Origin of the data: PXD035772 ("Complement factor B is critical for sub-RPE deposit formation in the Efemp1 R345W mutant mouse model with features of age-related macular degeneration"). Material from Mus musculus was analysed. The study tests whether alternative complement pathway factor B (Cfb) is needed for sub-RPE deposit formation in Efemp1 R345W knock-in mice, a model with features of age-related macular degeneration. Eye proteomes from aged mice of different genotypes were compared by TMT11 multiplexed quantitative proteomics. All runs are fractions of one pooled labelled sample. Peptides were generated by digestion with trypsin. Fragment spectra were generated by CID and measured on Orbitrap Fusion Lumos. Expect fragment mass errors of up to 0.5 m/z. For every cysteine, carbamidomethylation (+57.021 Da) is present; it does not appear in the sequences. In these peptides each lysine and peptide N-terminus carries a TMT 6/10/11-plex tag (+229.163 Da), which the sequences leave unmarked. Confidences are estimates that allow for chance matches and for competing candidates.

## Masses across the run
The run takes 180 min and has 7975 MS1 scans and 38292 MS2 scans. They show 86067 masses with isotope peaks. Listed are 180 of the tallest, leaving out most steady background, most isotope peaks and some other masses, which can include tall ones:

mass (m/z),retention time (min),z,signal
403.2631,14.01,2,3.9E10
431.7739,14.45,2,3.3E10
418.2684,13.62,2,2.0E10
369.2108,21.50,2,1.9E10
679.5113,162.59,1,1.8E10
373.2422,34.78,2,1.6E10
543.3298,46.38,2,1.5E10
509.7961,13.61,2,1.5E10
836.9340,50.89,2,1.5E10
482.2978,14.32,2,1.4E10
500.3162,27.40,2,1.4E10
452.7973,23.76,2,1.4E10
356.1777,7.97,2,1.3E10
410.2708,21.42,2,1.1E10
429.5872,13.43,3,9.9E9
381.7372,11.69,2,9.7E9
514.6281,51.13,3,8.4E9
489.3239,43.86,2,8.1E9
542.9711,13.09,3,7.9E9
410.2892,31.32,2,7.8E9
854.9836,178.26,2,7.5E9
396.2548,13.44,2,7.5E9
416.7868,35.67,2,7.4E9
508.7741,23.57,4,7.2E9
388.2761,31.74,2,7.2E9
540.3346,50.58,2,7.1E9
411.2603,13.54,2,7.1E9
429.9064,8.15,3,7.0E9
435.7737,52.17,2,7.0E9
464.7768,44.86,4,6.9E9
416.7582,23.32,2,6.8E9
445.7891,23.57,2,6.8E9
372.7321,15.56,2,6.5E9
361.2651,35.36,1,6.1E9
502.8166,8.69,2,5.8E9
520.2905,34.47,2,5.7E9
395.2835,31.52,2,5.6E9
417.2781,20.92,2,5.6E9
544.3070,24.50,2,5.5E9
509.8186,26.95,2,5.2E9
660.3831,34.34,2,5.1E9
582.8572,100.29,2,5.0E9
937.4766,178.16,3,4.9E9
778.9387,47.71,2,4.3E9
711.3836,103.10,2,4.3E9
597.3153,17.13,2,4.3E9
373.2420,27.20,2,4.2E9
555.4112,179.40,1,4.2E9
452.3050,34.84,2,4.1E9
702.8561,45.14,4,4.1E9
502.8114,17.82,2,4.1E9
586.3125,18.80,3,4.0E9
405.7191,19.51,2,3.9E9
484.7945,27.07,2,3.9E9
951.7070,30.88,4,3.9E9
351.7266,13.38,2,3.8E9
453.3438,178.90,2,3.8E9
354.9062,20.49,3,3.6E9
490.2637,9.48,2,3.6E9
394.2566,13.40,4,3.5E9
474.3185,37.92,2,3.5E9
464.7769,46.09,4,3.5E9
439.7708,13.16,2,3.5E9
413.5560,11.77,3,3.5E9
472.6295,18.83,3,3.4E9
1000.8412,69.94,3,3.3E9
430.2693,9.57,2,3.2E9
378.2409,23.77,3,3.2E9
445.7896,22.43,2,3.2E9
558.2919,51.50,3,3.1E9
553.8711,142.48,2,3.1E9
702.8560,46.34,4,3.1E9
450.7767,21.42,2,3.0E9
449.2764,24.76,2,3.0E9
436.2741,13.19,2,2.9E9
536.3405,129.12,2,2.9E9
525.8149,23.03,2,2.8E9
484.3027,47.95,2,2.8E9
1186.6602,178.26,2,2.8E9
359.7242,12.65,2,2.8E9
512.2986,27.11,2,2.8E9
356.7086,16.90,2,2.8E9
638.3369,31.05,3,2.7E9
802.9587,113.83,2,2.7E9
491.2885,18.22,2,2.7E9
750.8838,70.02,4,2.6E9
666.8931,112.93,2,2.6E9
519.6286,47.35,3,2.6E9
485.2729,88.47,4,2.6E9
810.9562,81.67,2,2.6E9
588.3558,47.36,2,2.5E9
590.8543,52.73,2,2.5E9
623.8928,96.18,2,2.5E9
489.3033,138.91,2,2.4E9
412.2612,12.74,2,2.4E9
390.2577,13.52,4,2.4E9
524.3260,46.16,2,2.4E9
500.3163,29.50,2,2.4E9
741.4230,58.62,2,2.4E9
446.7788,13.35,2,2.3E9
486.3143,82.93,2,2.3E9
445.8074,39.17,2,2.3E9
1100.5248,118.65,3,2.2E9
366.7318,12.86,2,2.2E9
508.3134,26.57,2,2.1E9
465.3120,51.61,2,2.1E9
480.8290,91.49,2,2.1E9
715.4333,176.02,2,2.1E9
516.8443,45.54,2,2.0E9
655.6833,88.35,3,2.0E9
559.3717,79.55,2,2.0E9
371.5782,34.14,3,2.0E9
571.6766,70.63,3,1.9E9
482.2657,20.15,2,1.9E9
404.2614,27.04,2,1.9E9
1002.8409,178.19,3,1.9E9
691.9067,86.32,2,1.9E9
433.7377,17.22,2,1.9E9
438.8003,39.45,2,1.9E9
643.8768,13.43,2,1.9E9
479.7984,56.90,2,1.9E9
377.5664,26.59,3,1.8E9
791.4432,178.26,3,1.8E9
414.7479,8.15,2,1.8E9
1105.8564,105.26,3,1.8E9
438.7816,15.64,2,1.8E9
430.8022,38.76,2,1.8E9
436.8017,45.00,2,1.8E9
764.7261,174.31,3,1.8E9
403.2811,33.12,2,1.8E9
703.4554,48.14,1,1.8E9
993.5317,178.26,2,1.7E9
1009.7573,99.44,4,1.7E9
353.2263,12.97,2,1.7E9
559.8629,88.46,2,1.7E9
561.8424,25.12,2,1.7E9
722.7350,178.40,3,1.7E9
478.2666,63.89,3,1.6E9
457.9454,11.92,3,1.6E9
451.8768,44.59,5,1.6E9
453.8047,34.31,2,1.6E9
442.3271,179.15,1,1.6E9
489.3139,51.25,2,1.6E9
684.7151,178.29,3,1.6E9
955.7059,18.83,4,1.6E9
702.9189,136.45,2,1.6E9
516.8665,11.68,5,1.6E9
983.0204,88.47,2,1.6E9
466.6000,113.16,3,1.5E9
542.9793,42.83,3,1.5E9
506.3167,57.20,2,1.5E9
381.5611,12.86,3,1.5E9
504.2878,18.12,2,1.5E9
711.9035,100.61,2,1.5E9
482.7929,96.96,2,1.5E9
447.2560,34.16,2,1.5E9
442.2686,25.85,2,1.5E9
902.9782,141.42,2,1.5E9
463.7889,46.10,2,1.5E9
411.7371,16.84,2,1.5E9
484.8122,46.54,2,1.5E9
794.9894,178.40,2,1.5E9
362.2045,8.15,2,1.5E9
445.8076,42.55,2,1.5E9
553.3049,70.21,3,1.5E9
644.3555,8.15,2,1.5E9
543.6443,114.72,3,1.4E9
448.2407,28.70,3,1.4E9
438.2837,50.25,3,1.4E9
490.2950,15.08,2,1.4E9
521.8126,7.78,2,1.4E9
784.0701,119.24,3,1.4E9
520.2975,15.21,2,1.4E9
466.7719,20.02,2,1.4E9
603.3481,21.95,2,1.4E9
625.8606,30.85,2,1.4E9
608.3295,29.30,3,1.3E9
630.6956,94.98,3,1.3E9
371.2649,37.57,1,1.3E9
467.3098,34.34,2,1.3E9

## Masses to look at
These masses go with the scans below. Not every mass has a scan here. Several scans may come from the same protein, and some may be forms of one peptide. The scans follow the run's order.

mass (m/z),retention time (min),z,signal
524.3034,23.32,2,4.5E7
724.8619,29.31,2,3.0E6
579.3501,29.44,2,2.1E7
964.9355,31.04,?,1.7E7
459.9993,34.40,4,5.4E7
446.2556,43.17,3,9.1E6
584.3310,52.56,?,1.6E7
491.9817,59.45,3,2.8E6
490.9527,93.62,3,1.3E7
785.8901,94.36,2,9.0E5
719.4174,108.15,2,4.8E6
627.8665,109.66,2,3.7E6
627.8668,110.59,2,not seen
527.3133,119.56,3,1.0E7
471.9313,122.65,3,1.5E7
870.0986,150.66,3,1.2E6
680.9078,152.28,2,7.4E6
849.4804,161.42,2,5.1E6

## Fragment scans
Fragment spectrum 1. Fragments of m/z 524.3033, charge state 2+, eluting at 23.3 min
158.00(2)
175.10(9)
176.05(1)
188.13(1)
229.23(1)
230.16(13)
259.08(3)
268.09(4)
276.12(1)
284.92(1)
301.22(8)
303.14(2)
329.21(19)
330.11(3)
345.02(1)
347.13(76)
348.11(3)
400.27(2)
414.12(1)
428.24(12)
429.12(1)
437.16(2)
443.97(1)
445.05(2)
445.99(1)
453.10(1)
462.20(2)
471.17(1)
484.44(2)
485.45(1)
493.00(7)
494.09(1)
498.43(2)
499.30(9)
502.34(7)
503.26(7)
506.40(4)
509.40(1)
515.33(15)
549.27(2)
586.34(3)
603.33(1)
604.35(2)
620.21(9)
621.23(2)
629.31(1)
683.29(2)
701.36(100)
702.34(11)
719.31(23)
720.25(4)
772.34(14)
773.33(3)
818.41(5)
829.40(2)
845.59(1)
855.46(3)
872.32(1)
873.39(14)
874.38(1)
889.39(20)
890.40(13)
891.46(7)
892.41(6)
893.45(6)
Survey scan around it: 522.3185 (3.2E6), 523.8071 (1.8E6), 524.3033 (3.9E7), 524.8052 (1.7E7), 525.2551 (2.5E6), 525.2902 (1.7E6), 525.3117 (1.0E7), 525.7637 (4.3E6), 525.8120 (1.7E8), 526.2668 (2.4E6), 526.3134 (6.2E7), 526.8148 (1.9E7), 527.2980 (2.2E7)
Rank 1: VVASDATR [secure]
Fragment ions: 158.00: y1-NH3; 175.10: y1; 259.08: y2-NH3; 301.22: a1; 329.21: b1; 347.13: y3; 428.24: b2; 429.12: b2 isotope; 499.30: b3; 515.33: precursor-H2O++; 549.27: y5; 586.34: b4; 620.21: y6; 621.23: y6 isotope; 701.36: b5; 702.34: b5 isotope; 719.31: y7; 720.25: y7 isotope; 772.34: b6; 773.33: b6 isotope; 855.46: b7-H2O; 873.39: b7; 874.38: b7 isotope

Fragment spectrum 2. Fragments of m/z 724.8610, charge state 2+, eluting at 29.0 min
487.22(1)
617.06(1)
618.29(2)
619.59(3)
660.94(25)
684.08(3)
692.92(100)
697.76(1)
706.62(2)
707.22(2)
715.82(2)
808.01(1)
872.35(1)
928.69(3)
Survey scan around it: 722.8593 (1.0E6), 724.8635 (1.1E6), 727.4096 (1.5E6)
Rank 1: QEYM[Oxidation]EM[Oxidation]K [uncertain]
Fragment ions: none made

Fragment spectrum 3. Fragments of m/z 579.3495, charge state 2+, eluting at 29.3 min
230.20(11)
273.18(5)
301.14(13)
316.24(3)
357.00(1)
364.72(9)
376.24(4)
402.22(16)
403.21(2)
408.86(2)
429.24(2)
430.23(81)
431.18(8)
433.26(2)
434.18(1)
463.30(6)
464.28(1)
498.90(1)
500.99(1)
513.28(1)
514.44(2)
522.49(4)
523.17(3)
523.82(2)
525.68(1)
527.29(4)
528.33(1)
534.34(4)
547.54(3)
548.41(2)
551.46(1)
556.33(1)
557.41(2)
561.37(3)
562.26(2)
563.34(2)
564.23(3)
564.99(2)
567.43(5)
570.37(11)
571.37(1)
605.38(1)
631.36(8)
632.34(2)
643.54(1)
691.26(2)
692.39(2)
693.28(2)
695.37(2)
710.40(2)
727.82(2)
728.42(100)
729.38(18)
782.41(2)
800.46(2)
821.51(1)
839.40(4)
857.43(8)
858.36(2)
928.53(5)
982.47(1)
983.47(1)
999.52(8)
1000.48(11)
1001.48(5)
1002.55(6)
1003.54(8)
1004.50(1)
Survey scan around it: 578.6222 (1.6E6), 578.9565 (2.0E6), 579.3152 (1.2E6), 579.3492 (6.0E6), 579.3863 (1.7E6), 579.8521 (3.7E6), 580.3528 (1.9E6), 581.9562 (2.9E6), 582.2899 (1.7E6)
Rank 1: AEPPASK [secure]
Fragment ions: 273.18: a1; 301.14: b1; 316.24: y4++; 364.72: y5++; 376.24: y1; 402.22: a2; 430.23: b2; 431.18: b2 isotope; 463.30: y2; 464.28: y2 isotope; 527.29: b3; 528.33: b3 isotope; 534.34: y3; 570.37: precursor-H2O++; 631.36: y4; 632.34: y4 isotope; 695.37: b5; 710.40: y5-H2O; 728.42: y5; 729.38: y5 isotope; 839.40: y6-H2O; 857.43: y6; 858.36: y6 isotope

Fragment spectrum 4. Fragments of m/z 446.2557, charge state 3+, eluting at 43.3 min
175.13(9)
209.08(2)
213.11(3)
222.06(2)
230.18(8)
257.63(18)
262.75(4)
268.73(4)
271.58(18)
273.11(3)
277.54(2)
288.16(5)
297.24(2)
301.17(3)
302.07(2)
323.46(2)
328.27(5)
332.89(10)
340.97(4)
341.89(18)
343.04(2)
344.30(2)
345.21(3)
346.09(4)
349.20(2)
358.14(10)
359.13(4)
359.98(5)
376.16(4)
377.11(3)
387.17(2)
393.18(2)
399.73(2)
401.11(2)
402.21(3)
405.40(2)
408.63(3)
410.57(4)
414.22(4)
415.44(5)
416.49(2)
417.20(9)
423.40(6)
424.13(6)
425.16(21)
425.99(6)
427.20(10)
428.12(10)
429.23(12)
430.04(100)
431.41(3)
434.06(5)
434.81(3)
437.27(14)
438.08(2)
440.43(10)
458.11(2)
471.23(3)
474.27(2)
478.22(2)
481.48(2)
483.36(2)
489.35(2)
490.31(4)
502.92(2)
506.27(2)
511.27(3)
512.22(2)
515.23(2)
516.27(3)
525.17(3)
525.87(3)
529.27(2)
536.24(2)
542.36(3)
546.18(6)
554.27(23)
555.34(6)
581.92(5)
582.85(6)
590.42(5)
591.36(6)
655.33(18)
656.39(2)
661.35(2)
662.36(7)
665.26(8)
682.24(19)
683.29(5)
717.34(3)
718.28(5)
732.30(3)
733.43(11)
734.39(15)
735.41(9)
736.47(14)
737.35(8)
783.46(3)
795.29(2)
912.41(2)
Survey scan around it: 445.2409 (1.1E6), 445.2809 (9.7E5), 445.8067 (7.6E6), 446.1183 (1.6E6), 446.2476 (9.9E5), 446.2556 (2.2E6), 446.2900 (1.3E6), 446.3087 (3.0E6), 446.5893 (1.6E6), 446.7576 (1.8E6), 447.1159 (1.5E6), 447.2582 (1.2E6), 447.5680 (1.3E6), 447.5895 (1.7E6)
Rank 1: QSPLQEHLR [secure]
Fragment ions: 175.13: y1; 271.58: b3++; 288.16: y2; 341.89: y5++; 358.14: b1; 417.20: a2; 425.16: y3; 425.99: y3 isotope; 427.20: b2-H2O; 428.12: b2-NH3; 440.43: precursor-H2O+++; 554.27: y4; 555.34: y4 isotope; 655.33: b4; 656.39: b4 isotope; 682.24: y5; 683.29: y5 isotope; 783.46: b5; 912.41: b6

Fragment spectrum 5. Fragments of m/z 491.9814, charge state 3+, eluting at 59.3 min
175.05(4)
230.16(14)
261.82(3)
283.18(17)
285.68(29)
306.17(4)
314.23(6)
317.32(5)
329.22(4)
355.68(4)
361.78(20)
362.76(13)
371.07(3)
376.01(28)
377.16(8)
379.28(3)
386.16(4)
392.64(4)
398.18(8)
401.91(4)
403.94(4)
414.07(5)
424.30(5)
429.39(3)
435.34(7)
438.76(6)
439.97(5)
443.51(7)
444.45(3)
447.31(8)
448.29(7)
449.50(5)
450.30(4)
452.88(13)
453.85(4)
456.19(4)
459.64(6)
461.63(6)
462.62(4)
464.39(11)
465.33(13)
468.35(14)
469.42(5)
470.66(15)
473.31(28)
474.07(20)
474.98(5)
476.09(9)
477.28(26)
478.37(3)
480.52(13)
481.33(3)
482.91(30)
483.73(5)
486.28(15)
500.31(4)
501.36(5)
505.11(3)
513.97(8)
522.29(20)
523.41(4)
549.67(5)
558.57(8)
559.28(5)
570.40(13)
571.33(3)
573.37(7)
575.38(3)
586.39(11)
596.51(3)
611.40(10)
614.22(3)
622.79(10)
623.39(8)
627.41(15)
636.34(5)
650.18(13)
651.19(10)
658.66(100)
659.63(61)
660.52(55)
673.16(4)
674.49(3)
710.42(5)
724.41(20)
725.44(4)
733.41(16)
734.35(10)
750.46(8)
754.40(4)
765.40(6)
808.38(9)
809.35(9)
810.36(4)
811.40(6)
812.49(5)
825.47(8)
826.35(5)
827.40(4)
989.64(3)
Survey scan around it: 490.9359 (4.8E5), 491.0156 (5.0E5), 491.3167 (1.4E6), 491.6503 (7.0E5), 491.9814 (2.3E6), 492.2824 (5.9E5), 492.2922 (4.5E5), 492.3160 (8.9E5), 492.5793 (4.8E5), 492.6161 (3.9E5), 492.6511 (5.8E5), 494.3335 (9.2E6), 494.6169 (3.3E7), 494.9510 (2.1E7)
Rank 1: VRPPAPGPPK [secure]
Fragment ions: 285.68: y3++; 329.22: b1; 376.01: b5++; 424.30: b6++; 452.88: b7++; 468.35: b2-NH3; 469.42: b2-NH3 isotope; 473.31: y2; 570.40: y3; 571.33: y3 isotope; 573.37: y9++; 627.41: y4; 724.41: y5; 725.44: y5 isotope; 733.41: b5-NH3; 734.35: b5-NH3 isotope; 750.46: b5; 989.64: y8

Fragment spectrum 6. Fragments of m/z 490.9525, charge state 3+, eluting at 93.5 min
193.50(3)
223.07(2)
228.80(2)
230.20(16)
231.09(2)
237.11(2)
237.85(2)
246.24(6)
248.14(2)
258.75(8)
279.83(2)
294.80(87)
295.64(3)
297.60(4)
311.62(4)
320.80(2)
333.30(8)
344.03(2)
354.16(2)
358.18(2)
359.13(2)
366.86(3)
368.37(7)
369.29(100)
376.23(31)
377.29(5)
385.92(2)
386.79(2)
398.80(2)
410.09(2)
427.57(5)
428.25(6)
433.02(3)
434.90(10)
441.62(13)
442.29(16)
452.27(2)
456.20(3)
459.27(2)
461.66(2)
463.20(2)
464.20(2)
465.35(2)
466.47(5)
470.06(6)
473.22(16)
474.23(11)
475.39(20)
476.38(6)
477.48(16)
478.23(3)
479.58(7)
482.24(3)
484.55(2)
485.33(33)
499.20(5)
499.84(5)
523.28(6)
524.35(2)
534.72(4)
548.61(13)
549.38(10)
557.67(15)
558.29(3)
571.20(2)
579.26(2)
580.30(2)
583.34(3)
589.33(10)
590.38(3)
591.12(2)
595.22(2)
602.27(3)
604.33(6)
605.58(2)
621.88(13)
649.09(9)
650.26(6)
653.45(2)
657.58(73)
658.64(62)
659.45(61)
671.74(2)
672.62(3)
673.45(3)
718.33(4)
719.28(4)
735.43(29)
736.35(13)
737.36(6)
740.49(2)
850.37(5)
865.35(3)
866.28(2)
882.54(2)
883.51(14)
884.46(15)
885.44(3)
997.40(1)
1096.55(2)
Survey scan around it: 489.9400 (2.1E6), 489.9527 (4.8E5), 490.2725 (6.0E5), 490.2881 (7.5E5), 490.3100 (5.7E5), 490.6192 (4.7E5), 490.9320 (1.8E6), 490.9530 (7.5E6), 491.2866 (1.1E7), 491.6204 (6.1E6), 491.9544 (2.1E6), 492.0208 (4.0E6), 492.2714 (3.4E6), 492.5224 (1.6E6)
Rank 1: RSDFFVNK [favoured]; RSDFFNVK [outside chance]
Two adjacent residues could be the other way round.
Fragment ions for the leading candidate: 294.80: b3++; 376.23: y1; 377.29: y1 isotope; 441.62: b5++; 456.20: b2-NH3; 473.22: b2; 499.84: y6++; 548.61: b7++; 589.33: y3; 590.38: y3 isotope; 735.43: b4; 882.54: b5; 883.51: y5

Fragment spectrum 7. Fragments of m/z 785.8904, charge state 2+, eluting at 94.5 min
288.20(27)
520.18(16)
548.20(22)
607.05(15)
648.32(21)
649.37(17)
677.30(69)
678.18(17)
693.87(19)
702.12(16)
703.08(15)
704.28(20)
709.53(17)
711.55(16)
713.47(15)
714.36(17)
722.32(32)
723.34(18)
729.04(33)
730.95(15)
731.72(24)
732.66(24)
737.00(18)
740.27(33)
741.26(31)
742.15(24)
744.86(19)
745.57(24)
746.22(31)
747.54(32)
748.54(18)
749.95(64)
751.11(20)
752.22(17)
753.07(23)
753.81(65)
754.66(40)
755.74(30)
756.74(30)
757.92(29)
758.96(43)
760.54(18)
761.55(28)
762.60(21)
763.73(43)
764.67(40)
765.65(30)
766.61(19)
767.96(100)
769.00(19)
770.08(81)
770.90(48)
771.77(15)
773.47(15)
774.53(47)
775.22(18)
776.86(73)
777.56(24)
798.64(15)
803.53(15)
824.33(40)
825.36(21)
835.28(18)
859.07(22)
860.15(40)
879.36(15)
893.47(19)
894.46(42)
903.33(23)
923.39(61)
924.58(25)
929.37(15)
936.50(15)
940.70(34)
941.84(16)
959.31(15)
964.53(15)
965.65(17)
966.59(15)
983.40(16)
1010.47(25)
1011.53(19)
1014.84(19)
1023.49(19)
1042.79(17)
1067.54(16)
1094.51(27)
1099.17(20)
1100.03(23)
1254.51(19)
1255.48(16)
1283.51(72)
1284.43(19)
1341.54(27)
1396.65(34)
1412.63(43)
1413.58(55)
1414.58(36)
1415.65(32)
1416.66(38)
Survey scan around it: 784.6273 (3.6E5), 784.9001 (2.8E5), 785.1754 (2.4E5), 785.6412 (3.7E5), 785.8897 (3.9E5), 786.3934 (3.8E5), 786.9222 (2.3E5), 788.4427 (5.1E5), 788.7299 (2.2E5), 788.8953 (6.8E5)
Rank 1: SCAEFVSGSQ[Deamidated]LR [secure]
Fragment ions: 288.20: y2; 520.18: a3; 548.20: b3; 648.32: y6; 677.30: b4; 678.18: b4 isotope; 747.54: y7; 748.54: y7 isotope; 776.86: precursor-H2O++; 824.33: b5; 825.36: b5 isotope; 894.46: y8; 923.39: b6; 924.58: b6 isotope; 1010.47: b7; 1011.53: b7 isotope; 1023.49: y9; 1067.54: b8; 1094.51: y10; 1254.51: y11; 1255.48: y11 isotope; 1283.51: b10; 1284.43: b10 isotope; 1396.65: b11

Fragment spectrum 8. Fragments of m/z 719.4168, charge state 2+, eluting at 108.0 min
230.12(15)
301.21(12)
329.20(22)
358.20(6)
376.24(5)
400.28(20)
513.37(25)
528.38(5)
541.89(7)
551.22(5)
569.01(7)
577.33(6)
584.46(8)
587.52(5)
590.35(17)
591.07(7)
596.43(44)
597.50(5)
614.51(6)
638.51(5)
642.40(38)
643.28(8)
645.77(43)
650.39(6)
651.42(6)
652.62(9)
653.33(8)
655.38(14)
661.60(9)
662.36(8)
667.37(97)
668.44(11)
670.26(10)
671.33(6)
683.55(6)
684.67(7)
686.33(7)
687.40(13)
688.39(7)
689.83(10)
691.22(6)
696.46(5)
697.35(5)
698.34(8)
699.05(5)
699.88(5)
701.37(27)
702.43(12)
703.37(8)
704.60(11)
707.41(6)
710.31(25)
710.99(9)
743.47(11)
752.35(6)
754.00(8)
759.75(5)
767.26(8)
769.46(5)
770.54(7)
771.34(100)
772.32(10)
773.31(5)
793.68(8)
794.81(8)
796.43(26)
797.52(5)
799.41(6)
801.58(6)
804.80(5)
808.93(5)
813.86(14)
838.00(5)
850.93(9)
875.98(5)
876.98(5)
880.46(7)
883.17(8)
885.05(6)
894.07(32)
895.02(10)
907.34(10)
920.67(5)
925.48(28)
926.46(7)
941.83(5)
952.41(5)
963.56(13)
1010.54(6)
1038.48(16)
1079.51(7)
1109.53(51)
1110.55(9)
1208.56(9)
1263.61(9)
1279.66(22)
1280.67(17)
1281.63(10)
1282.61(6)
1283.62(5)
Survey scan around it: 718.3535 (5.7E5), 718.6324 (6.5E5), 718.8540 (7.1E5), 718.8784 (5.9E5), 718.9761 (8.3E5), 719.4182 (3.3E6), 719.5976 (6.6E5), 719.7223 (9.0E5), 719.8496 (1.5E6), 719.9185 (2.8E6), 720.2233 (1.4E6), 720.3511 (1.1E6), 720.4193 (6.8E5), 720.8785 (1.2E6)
Rank 1: VAIEEPGPGLAR [secure]
Fragment ions: 301.21: a1; 329.20: b1; 400.28: b2; 513.37: b3 or y5; 642.40: b4; 643.28: b4 isotope; 650.39: y7-NH3; 667.37: y7; 668.44: y7 isotope; 710.31: precursor-H2O++; 743.47: a5; 771.34: b5; 772.32: b5 isotope; 796.43: y8; 797.52: y8 isotope; 925.48: y9 or b7; 1038.48: y10; 1079.51: b9; 1109.53: y11; 1110.55: y11 isotope; 1263.61: b11

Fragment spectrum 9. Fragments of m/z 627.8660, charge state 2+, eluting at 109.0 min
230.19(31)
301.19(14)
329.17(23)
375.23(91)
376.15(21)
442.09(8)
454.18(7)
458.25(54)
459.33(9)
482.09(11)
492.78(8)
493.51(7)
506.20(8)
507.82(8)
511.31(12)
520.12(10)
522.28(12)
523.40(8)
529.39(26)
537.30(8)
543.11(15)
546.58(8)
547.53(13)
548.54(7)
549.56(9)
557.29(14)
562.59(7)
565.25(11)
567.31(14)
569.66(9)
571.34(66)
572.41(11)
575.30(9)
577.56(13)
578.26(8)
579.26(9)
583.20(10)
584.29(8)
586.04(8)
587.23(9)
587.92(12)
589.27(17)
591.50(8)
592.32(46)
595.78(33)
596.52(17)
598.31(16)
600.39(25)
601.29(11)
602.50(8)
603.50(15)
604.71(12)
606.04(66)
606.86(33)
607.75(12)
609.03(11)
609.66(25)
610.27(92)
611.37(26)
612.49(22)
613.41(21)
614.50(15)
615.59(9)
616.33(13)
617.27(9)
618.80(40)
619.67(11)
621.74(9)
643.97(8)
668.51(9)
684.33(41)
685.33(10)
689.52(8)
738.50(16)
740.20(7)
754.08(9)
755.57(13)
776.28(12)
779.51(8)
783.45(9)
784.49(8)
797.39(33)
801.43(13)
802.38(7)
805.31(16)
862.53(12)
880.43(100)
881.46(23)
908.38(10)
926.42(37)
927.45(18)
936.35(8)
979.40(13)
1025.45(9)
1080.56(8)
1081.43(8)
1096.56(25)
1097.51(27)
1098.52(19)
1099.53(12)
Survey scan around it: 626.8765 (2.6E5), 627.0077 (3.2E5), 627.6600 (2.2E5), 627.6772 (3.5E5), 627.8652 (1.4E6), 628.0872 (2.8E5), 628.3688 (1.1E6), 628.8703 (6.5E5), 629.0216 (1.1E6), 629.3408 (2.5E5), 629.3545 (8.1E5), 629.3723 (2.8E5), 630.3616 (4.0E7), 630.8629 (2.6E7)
Rank 1: VELPPDVTR [secure]
Fragment ions: 301.19: a1; 329.17: b1; 375.23: y3; 376.15: y3 isotope; 458.25: b2; 459.33: b2 isotope; 571.34: b3; 572.41: b3 isotope; 587.23: y5; 618.80: precursor-H2O++; 684.33: y6; 685.33: y6 isotope; 779.51: y7-H2O; 797.39: y7; 880.43: b6; 881.46: b6 isotope; 926.42: y8; 927.45: y8 isotope; 1080.56: b8

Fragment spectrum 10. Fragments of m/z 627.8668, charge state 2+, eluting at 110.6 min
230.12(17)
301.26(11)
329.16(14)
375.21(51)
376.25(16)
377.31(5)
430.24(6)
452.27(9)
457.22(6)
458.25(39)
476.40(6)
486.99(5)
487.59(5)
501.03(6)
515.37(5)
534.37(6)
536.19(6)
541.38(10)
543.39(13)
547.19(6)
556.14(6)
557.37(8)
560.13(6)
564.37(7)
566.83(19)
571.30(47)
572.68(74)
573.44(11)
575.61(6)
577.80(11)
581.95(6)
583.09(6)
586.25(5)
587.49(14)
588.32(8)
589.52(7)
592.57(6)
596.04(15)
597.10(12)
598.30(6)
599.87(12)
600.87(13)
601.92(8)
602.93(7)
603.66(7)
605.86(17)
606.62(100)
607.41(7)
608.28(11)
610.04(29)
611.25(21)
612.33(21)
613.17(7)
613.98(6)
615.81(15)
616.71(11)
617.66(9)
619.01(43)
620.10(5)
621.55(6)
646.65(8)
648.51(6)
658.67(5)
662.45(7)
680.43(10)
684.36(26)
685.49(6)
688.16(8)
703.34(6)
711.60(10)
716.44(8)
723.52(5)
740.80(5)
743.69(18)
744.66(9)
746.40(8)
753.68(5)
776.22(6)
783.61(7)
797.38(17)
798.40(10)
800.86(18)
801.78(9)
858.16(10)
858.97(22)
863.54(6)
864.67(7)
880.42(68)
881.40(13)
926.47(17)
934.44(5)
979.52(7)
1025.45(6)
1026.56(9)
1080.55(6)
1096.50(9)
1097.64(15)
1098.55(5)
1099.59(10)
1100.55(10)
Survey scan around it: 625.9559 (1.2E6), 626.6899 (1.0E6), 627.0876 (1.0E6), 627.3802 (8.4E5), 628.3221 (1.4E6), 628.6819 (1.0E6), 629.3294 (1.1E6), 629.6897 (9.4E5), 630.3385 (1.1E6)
The same precursor as scan 9, but 2 min later. The peaks in common include that scan's b2, b3, b6, b8, y3, y6, y7 and y8.
Rank 1: VELPPDVTR [secure]
Fragment ions: 301.26: a1; 329.16: b1; 375.21: y3; 376.25: y3 isotope; 430.24: a2; 458.25: b2; 543.39: a3; 571.30: b3; 619.01: precursor-H2O++; 684.36: y6; 685.49: y6 isotope; 797.38: y7; 798.40: y7 isotope; 880.42: b6; 881.40: b6 isotope; 926.47: y8; 979.52: b7; 1080.55: b8

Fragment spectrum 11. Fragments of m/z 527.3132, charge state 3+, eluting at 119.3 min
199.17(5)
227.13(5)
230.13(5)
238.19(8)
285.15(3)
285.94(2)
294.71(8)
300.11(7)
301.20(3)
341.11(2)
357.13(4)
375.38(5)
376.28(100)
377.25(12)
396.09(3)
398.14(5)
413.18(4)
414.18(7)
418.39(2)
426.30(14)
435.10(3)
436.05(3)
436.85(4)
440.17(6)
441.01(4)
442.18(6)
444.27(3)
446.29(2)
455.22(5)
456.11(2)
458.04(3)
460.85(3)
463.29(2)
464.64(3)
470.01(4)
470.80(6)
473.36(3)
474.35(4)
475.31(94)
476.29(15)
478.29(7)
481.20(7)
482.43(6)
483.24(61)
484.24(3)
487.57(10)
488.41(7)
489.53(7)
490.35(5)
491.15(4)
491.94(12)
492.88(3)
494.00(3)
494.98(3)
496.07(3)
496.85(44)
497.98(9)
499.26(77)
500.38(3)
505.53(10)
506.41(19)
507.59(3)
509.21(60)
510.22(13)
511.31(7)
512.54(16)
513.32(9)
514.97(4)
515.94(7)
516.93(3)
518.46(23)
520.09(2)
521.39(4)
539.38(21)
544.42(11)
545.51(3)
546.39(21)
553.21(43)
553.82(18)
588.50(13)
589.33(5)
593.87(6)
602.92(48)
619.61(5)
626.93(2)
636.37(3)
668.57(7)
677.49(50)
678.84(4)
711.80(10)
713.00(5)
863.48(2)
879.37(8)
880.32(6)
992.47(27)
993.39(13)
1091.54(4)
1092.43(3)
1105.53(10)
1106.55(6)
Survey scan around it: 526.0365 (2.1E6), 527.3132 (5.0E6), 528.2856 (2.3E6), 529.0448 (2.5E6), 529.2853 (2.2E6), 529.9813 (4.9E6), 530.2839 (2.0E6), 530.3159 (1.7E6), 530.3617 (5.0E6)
Rank 1: none found

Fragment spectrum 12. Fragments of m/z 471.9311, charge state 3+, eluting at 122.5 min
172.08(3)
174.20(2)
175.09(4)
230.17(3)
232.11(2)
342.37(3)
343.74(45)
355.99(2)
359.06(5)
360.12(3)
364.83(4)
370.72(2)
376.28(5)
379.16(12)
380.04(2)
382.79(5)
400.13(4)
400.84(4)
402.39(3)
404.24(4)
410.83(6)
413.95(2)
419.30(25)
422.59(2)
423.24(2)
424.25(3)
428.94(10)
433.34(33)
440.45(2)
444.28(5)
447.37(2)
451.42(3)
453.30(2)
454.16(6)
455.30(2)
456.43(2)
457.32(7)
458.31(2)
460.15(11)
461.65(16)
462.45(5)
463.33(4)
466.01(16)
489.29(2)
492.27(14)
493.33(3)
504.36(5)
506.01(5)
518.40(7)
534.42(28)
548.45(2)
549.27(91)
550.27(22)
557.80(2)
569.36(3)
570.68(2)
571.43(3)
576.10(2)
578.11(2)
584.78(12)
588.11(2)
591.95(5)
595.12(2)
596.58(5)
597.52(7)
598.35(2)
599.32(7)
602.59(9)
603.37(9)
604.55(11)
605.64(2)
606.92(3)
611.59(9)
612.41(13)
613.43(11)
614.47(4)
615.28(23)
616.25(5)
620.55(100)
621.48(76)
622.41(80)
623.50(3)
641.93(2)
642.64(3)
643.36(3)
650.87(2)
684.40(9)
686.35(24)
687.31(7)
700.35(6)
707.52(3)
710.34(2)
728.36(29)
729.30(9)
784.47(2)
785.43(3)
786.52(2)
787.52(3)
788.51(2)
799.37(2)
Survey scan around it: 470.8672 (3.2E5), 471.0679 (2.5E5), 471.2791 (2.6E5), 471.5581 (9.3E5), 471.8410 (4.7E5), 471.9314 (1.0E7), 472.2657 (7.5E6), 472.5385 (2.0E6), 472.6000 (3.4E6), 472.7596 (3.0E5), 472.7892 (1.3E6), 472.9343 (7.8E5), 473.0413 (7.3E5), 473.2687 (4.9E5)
Rank 1: no reliable match

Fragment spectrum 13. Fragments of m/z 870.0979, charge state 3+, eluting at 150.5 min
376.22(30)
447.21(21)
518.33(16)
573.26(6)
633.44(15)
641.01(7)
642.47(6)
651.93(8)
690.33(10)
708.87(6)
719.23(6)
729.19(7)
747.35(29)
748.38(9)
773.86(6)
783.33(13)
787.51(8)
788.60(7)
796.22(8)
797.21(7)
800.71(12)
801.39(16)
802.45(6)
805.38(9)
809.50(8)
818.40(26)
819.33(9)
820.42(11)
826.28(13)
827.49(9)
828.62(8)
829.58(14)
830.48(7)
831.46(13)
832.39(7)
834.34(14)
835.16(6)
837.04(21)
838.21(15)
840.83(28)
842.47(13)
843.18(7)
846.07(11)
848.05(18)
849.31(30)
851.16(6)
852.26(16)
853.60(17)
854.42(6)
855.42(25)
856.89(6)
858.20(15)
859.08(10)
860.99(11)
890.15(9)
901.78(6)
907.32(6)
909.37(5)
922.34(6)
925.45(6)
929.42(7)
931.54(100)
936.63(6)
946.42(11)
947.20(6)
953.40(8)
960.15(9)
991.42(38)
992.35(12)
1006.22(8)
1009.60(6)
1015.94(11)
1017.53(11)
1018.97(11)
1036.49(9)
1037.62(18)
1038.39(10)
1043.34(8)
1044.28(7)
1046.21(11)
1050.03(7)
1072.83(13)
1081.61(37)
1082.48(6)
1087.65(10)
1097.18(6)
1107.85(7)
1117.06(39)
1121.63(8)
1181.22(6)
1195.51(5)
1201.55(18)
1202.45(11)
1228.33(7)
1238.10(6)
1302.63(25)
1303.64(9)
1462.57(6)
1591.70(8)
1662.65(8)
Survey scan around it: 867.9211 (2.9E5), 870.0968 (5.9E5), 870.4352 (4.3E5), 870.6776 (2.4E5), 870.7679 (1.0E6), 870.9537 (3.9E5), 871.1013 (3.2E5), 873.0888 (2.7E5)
Rank 1: LVMEECPLTCEAQANDAAK [secure]
Fragment ions: 376.22: y1; 447.21: y2; 518.33: y3; 573.26: b3; 633.44: y4; 651.93: b9++; 747.35: y5; 748.38: y5 isotope; 787.51: b11-H2O++; 796.22: b11++; 801.39: y6-NH3; 802.45: y6-NH3 isotope; 809.50: y13++; 818.40: y6; 819.33: y6 isotope; 831.46: b5; 832.39: b5 isotope; 922.34: b14-H2O++; 929.42: y7-NH3; 931.54: b14++; 946.42: y7; 991.42: b6; 992.35: b6 isotope; 1017.53: y8; 1046.21: b16++; 1081.61: b17++; 1117.06: b18++; 1201.55: b8; 1202.45: b8 isotope; 1302.63: b9; 1303.64: b9 isotope; 1462.57: b10; 1591.70: b11; 1662.65: b12

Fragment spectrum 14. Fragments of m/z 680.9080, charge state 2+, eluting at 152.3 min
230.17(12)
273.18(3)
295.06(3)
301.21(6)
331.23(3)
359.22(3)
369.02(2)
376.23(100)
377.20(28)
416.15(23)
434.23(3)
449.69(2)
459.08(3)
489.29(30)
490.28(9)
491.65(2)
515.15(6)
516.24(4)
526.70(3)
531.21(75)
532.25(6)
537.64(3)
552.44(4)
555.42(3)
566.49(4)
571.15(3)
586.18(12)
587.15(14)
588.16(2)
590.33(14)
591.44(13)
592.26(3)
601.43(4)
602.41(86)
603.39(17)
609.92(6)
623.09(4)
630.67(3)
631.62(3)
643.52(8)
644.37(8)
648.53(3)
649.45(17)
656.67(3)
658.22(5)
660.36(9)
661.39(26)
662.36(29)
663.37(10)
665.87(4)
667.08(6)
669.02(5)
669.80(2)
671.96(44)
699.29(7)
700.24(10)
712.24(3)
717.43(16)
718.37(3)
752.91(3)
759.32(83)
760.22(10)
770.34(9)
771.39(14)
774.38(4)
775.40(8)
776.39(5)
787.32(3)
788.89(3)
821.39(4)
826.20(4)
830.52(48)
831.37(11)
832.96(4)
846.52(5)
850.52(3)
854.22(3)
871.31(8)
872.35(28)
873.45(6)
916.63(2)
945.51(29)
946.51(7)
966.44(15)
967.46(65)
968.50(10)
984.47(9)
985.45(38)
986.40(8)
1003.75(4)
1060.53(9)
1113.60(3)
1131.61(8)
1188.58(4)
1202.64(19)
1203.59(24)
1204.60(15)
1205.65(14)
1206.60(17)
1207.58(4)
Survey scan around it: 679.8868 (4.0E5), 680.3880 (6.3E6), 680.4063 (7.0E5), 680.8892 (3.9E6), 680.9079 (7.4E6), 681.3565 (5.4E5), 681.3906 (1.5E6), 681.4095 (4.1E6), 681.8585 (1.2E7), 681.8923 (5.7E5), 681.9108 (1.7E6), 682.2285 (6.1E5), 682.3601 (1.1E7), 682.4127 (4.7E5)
Rank 1: ADDLDLLK [secure]
Fragment ions: 273.18: a1; 301.21: b1; 376.23: y1; 377.20: y1 isotope; 416.15: b2; 489.29: y2; 490.28: y2 isotope; 531.21: b3; 532.25: b3 isotope; 602.41: y3; 603.39: y3 isotope; 644.37: b4; 671.96: precursor-H2O++; 717.43: y4; 718.37: y4 isotope; 759.32: b5; 760.22: b5 isotope; 830.52: y5; 831.37: y5 isotope; 872.35: b6; 873.45: b6 isotope; 945.51: y6; 946.51: y6 isotope; 967.46: b7-H2O; 968.50: b7-H2O isotope; 985.45: b7; 986.40: b7 isotope; 1060.53: y7

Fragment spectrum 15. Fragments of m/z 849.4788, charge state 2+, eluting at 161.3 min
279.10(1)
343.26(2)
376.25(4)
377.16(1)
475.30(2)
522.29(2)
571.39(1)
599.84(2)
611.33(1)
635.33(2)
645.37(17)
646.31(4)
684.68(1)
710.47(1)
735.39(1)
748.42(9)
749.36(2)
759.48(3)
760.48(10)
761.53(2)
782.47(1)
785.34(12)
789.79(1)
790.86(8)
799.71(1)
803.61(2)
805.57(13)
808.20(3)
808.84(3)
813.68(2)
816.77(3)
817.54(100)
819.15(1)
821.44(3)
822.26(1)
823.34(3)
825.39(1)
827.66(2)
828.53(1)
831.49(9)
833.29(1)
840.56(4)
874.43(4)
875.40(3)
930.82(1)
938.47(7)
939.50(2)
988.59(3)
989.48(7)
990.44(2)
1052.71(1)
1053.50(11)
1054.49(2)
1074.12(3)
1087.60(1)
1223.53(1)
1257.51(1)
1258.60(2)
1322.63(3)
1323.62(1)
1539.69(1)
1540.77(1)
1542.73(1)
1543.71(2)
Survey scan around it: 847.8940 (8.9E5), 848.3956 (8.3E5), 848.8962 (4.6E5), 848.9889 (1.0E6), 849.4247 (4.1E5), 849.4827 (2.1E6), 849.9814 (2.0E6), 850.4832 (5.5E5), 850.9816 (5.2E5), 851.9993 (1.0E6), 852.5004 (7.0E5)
Rank 1: none found

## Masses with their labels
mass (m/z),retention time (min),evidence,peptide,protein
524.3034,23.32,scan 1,VVASDATR,Col7a1
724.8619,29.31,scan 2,QEYM[Oxidation]EM[Oxidation]K (uncertain),"Trim25, if the peptide is right"
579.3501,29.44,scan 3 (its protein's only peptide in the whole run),AEPPASK,Reep2 (rests on one peptide)
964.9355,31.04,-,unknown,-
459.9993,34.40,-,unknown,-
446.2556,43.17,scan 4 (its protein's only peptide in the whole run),QSPLQEHLR,Commd4 (rests on one peptide)
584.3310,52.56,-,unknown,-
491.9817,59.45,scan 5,VRPPAPGPPK,Znf48
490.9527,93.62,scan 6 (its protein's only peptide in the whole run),RSDFFVNK (uncertain),"Herc4, if the peptide is right (rests on one peptide)"
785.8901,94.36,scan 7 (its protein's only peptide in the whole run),SCAEFVSGSQ[Deamidated]LR,Atp5pd (rests on one peptide)
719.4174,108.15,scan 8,VAIEEPGPGLAR,Col7a1
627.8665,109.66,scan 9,VELPPDVTR,Col7a1
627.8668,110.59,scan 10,VELPPDVTR,Col7a1
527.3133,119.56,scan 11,unknown,-
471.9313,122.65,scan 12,unknown,-
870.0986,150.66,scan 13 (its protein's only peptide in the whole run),LVMEECPLTCEAQANDAAK,Rftn2 (rests on one peptide)
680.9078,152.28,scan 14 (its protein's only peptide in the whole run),ADDLDLLK,Cd163 (rests on one peptide)
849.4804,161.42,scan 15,unknown,-

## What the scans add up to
- Scans 1, 8, 9 and 10: 3 peptides of Collagen alpha-1(VII) chain (Col7a1, Q63870). These scans cover residues 461-469, 607-614 and 2085-2096 of its 2944 residues.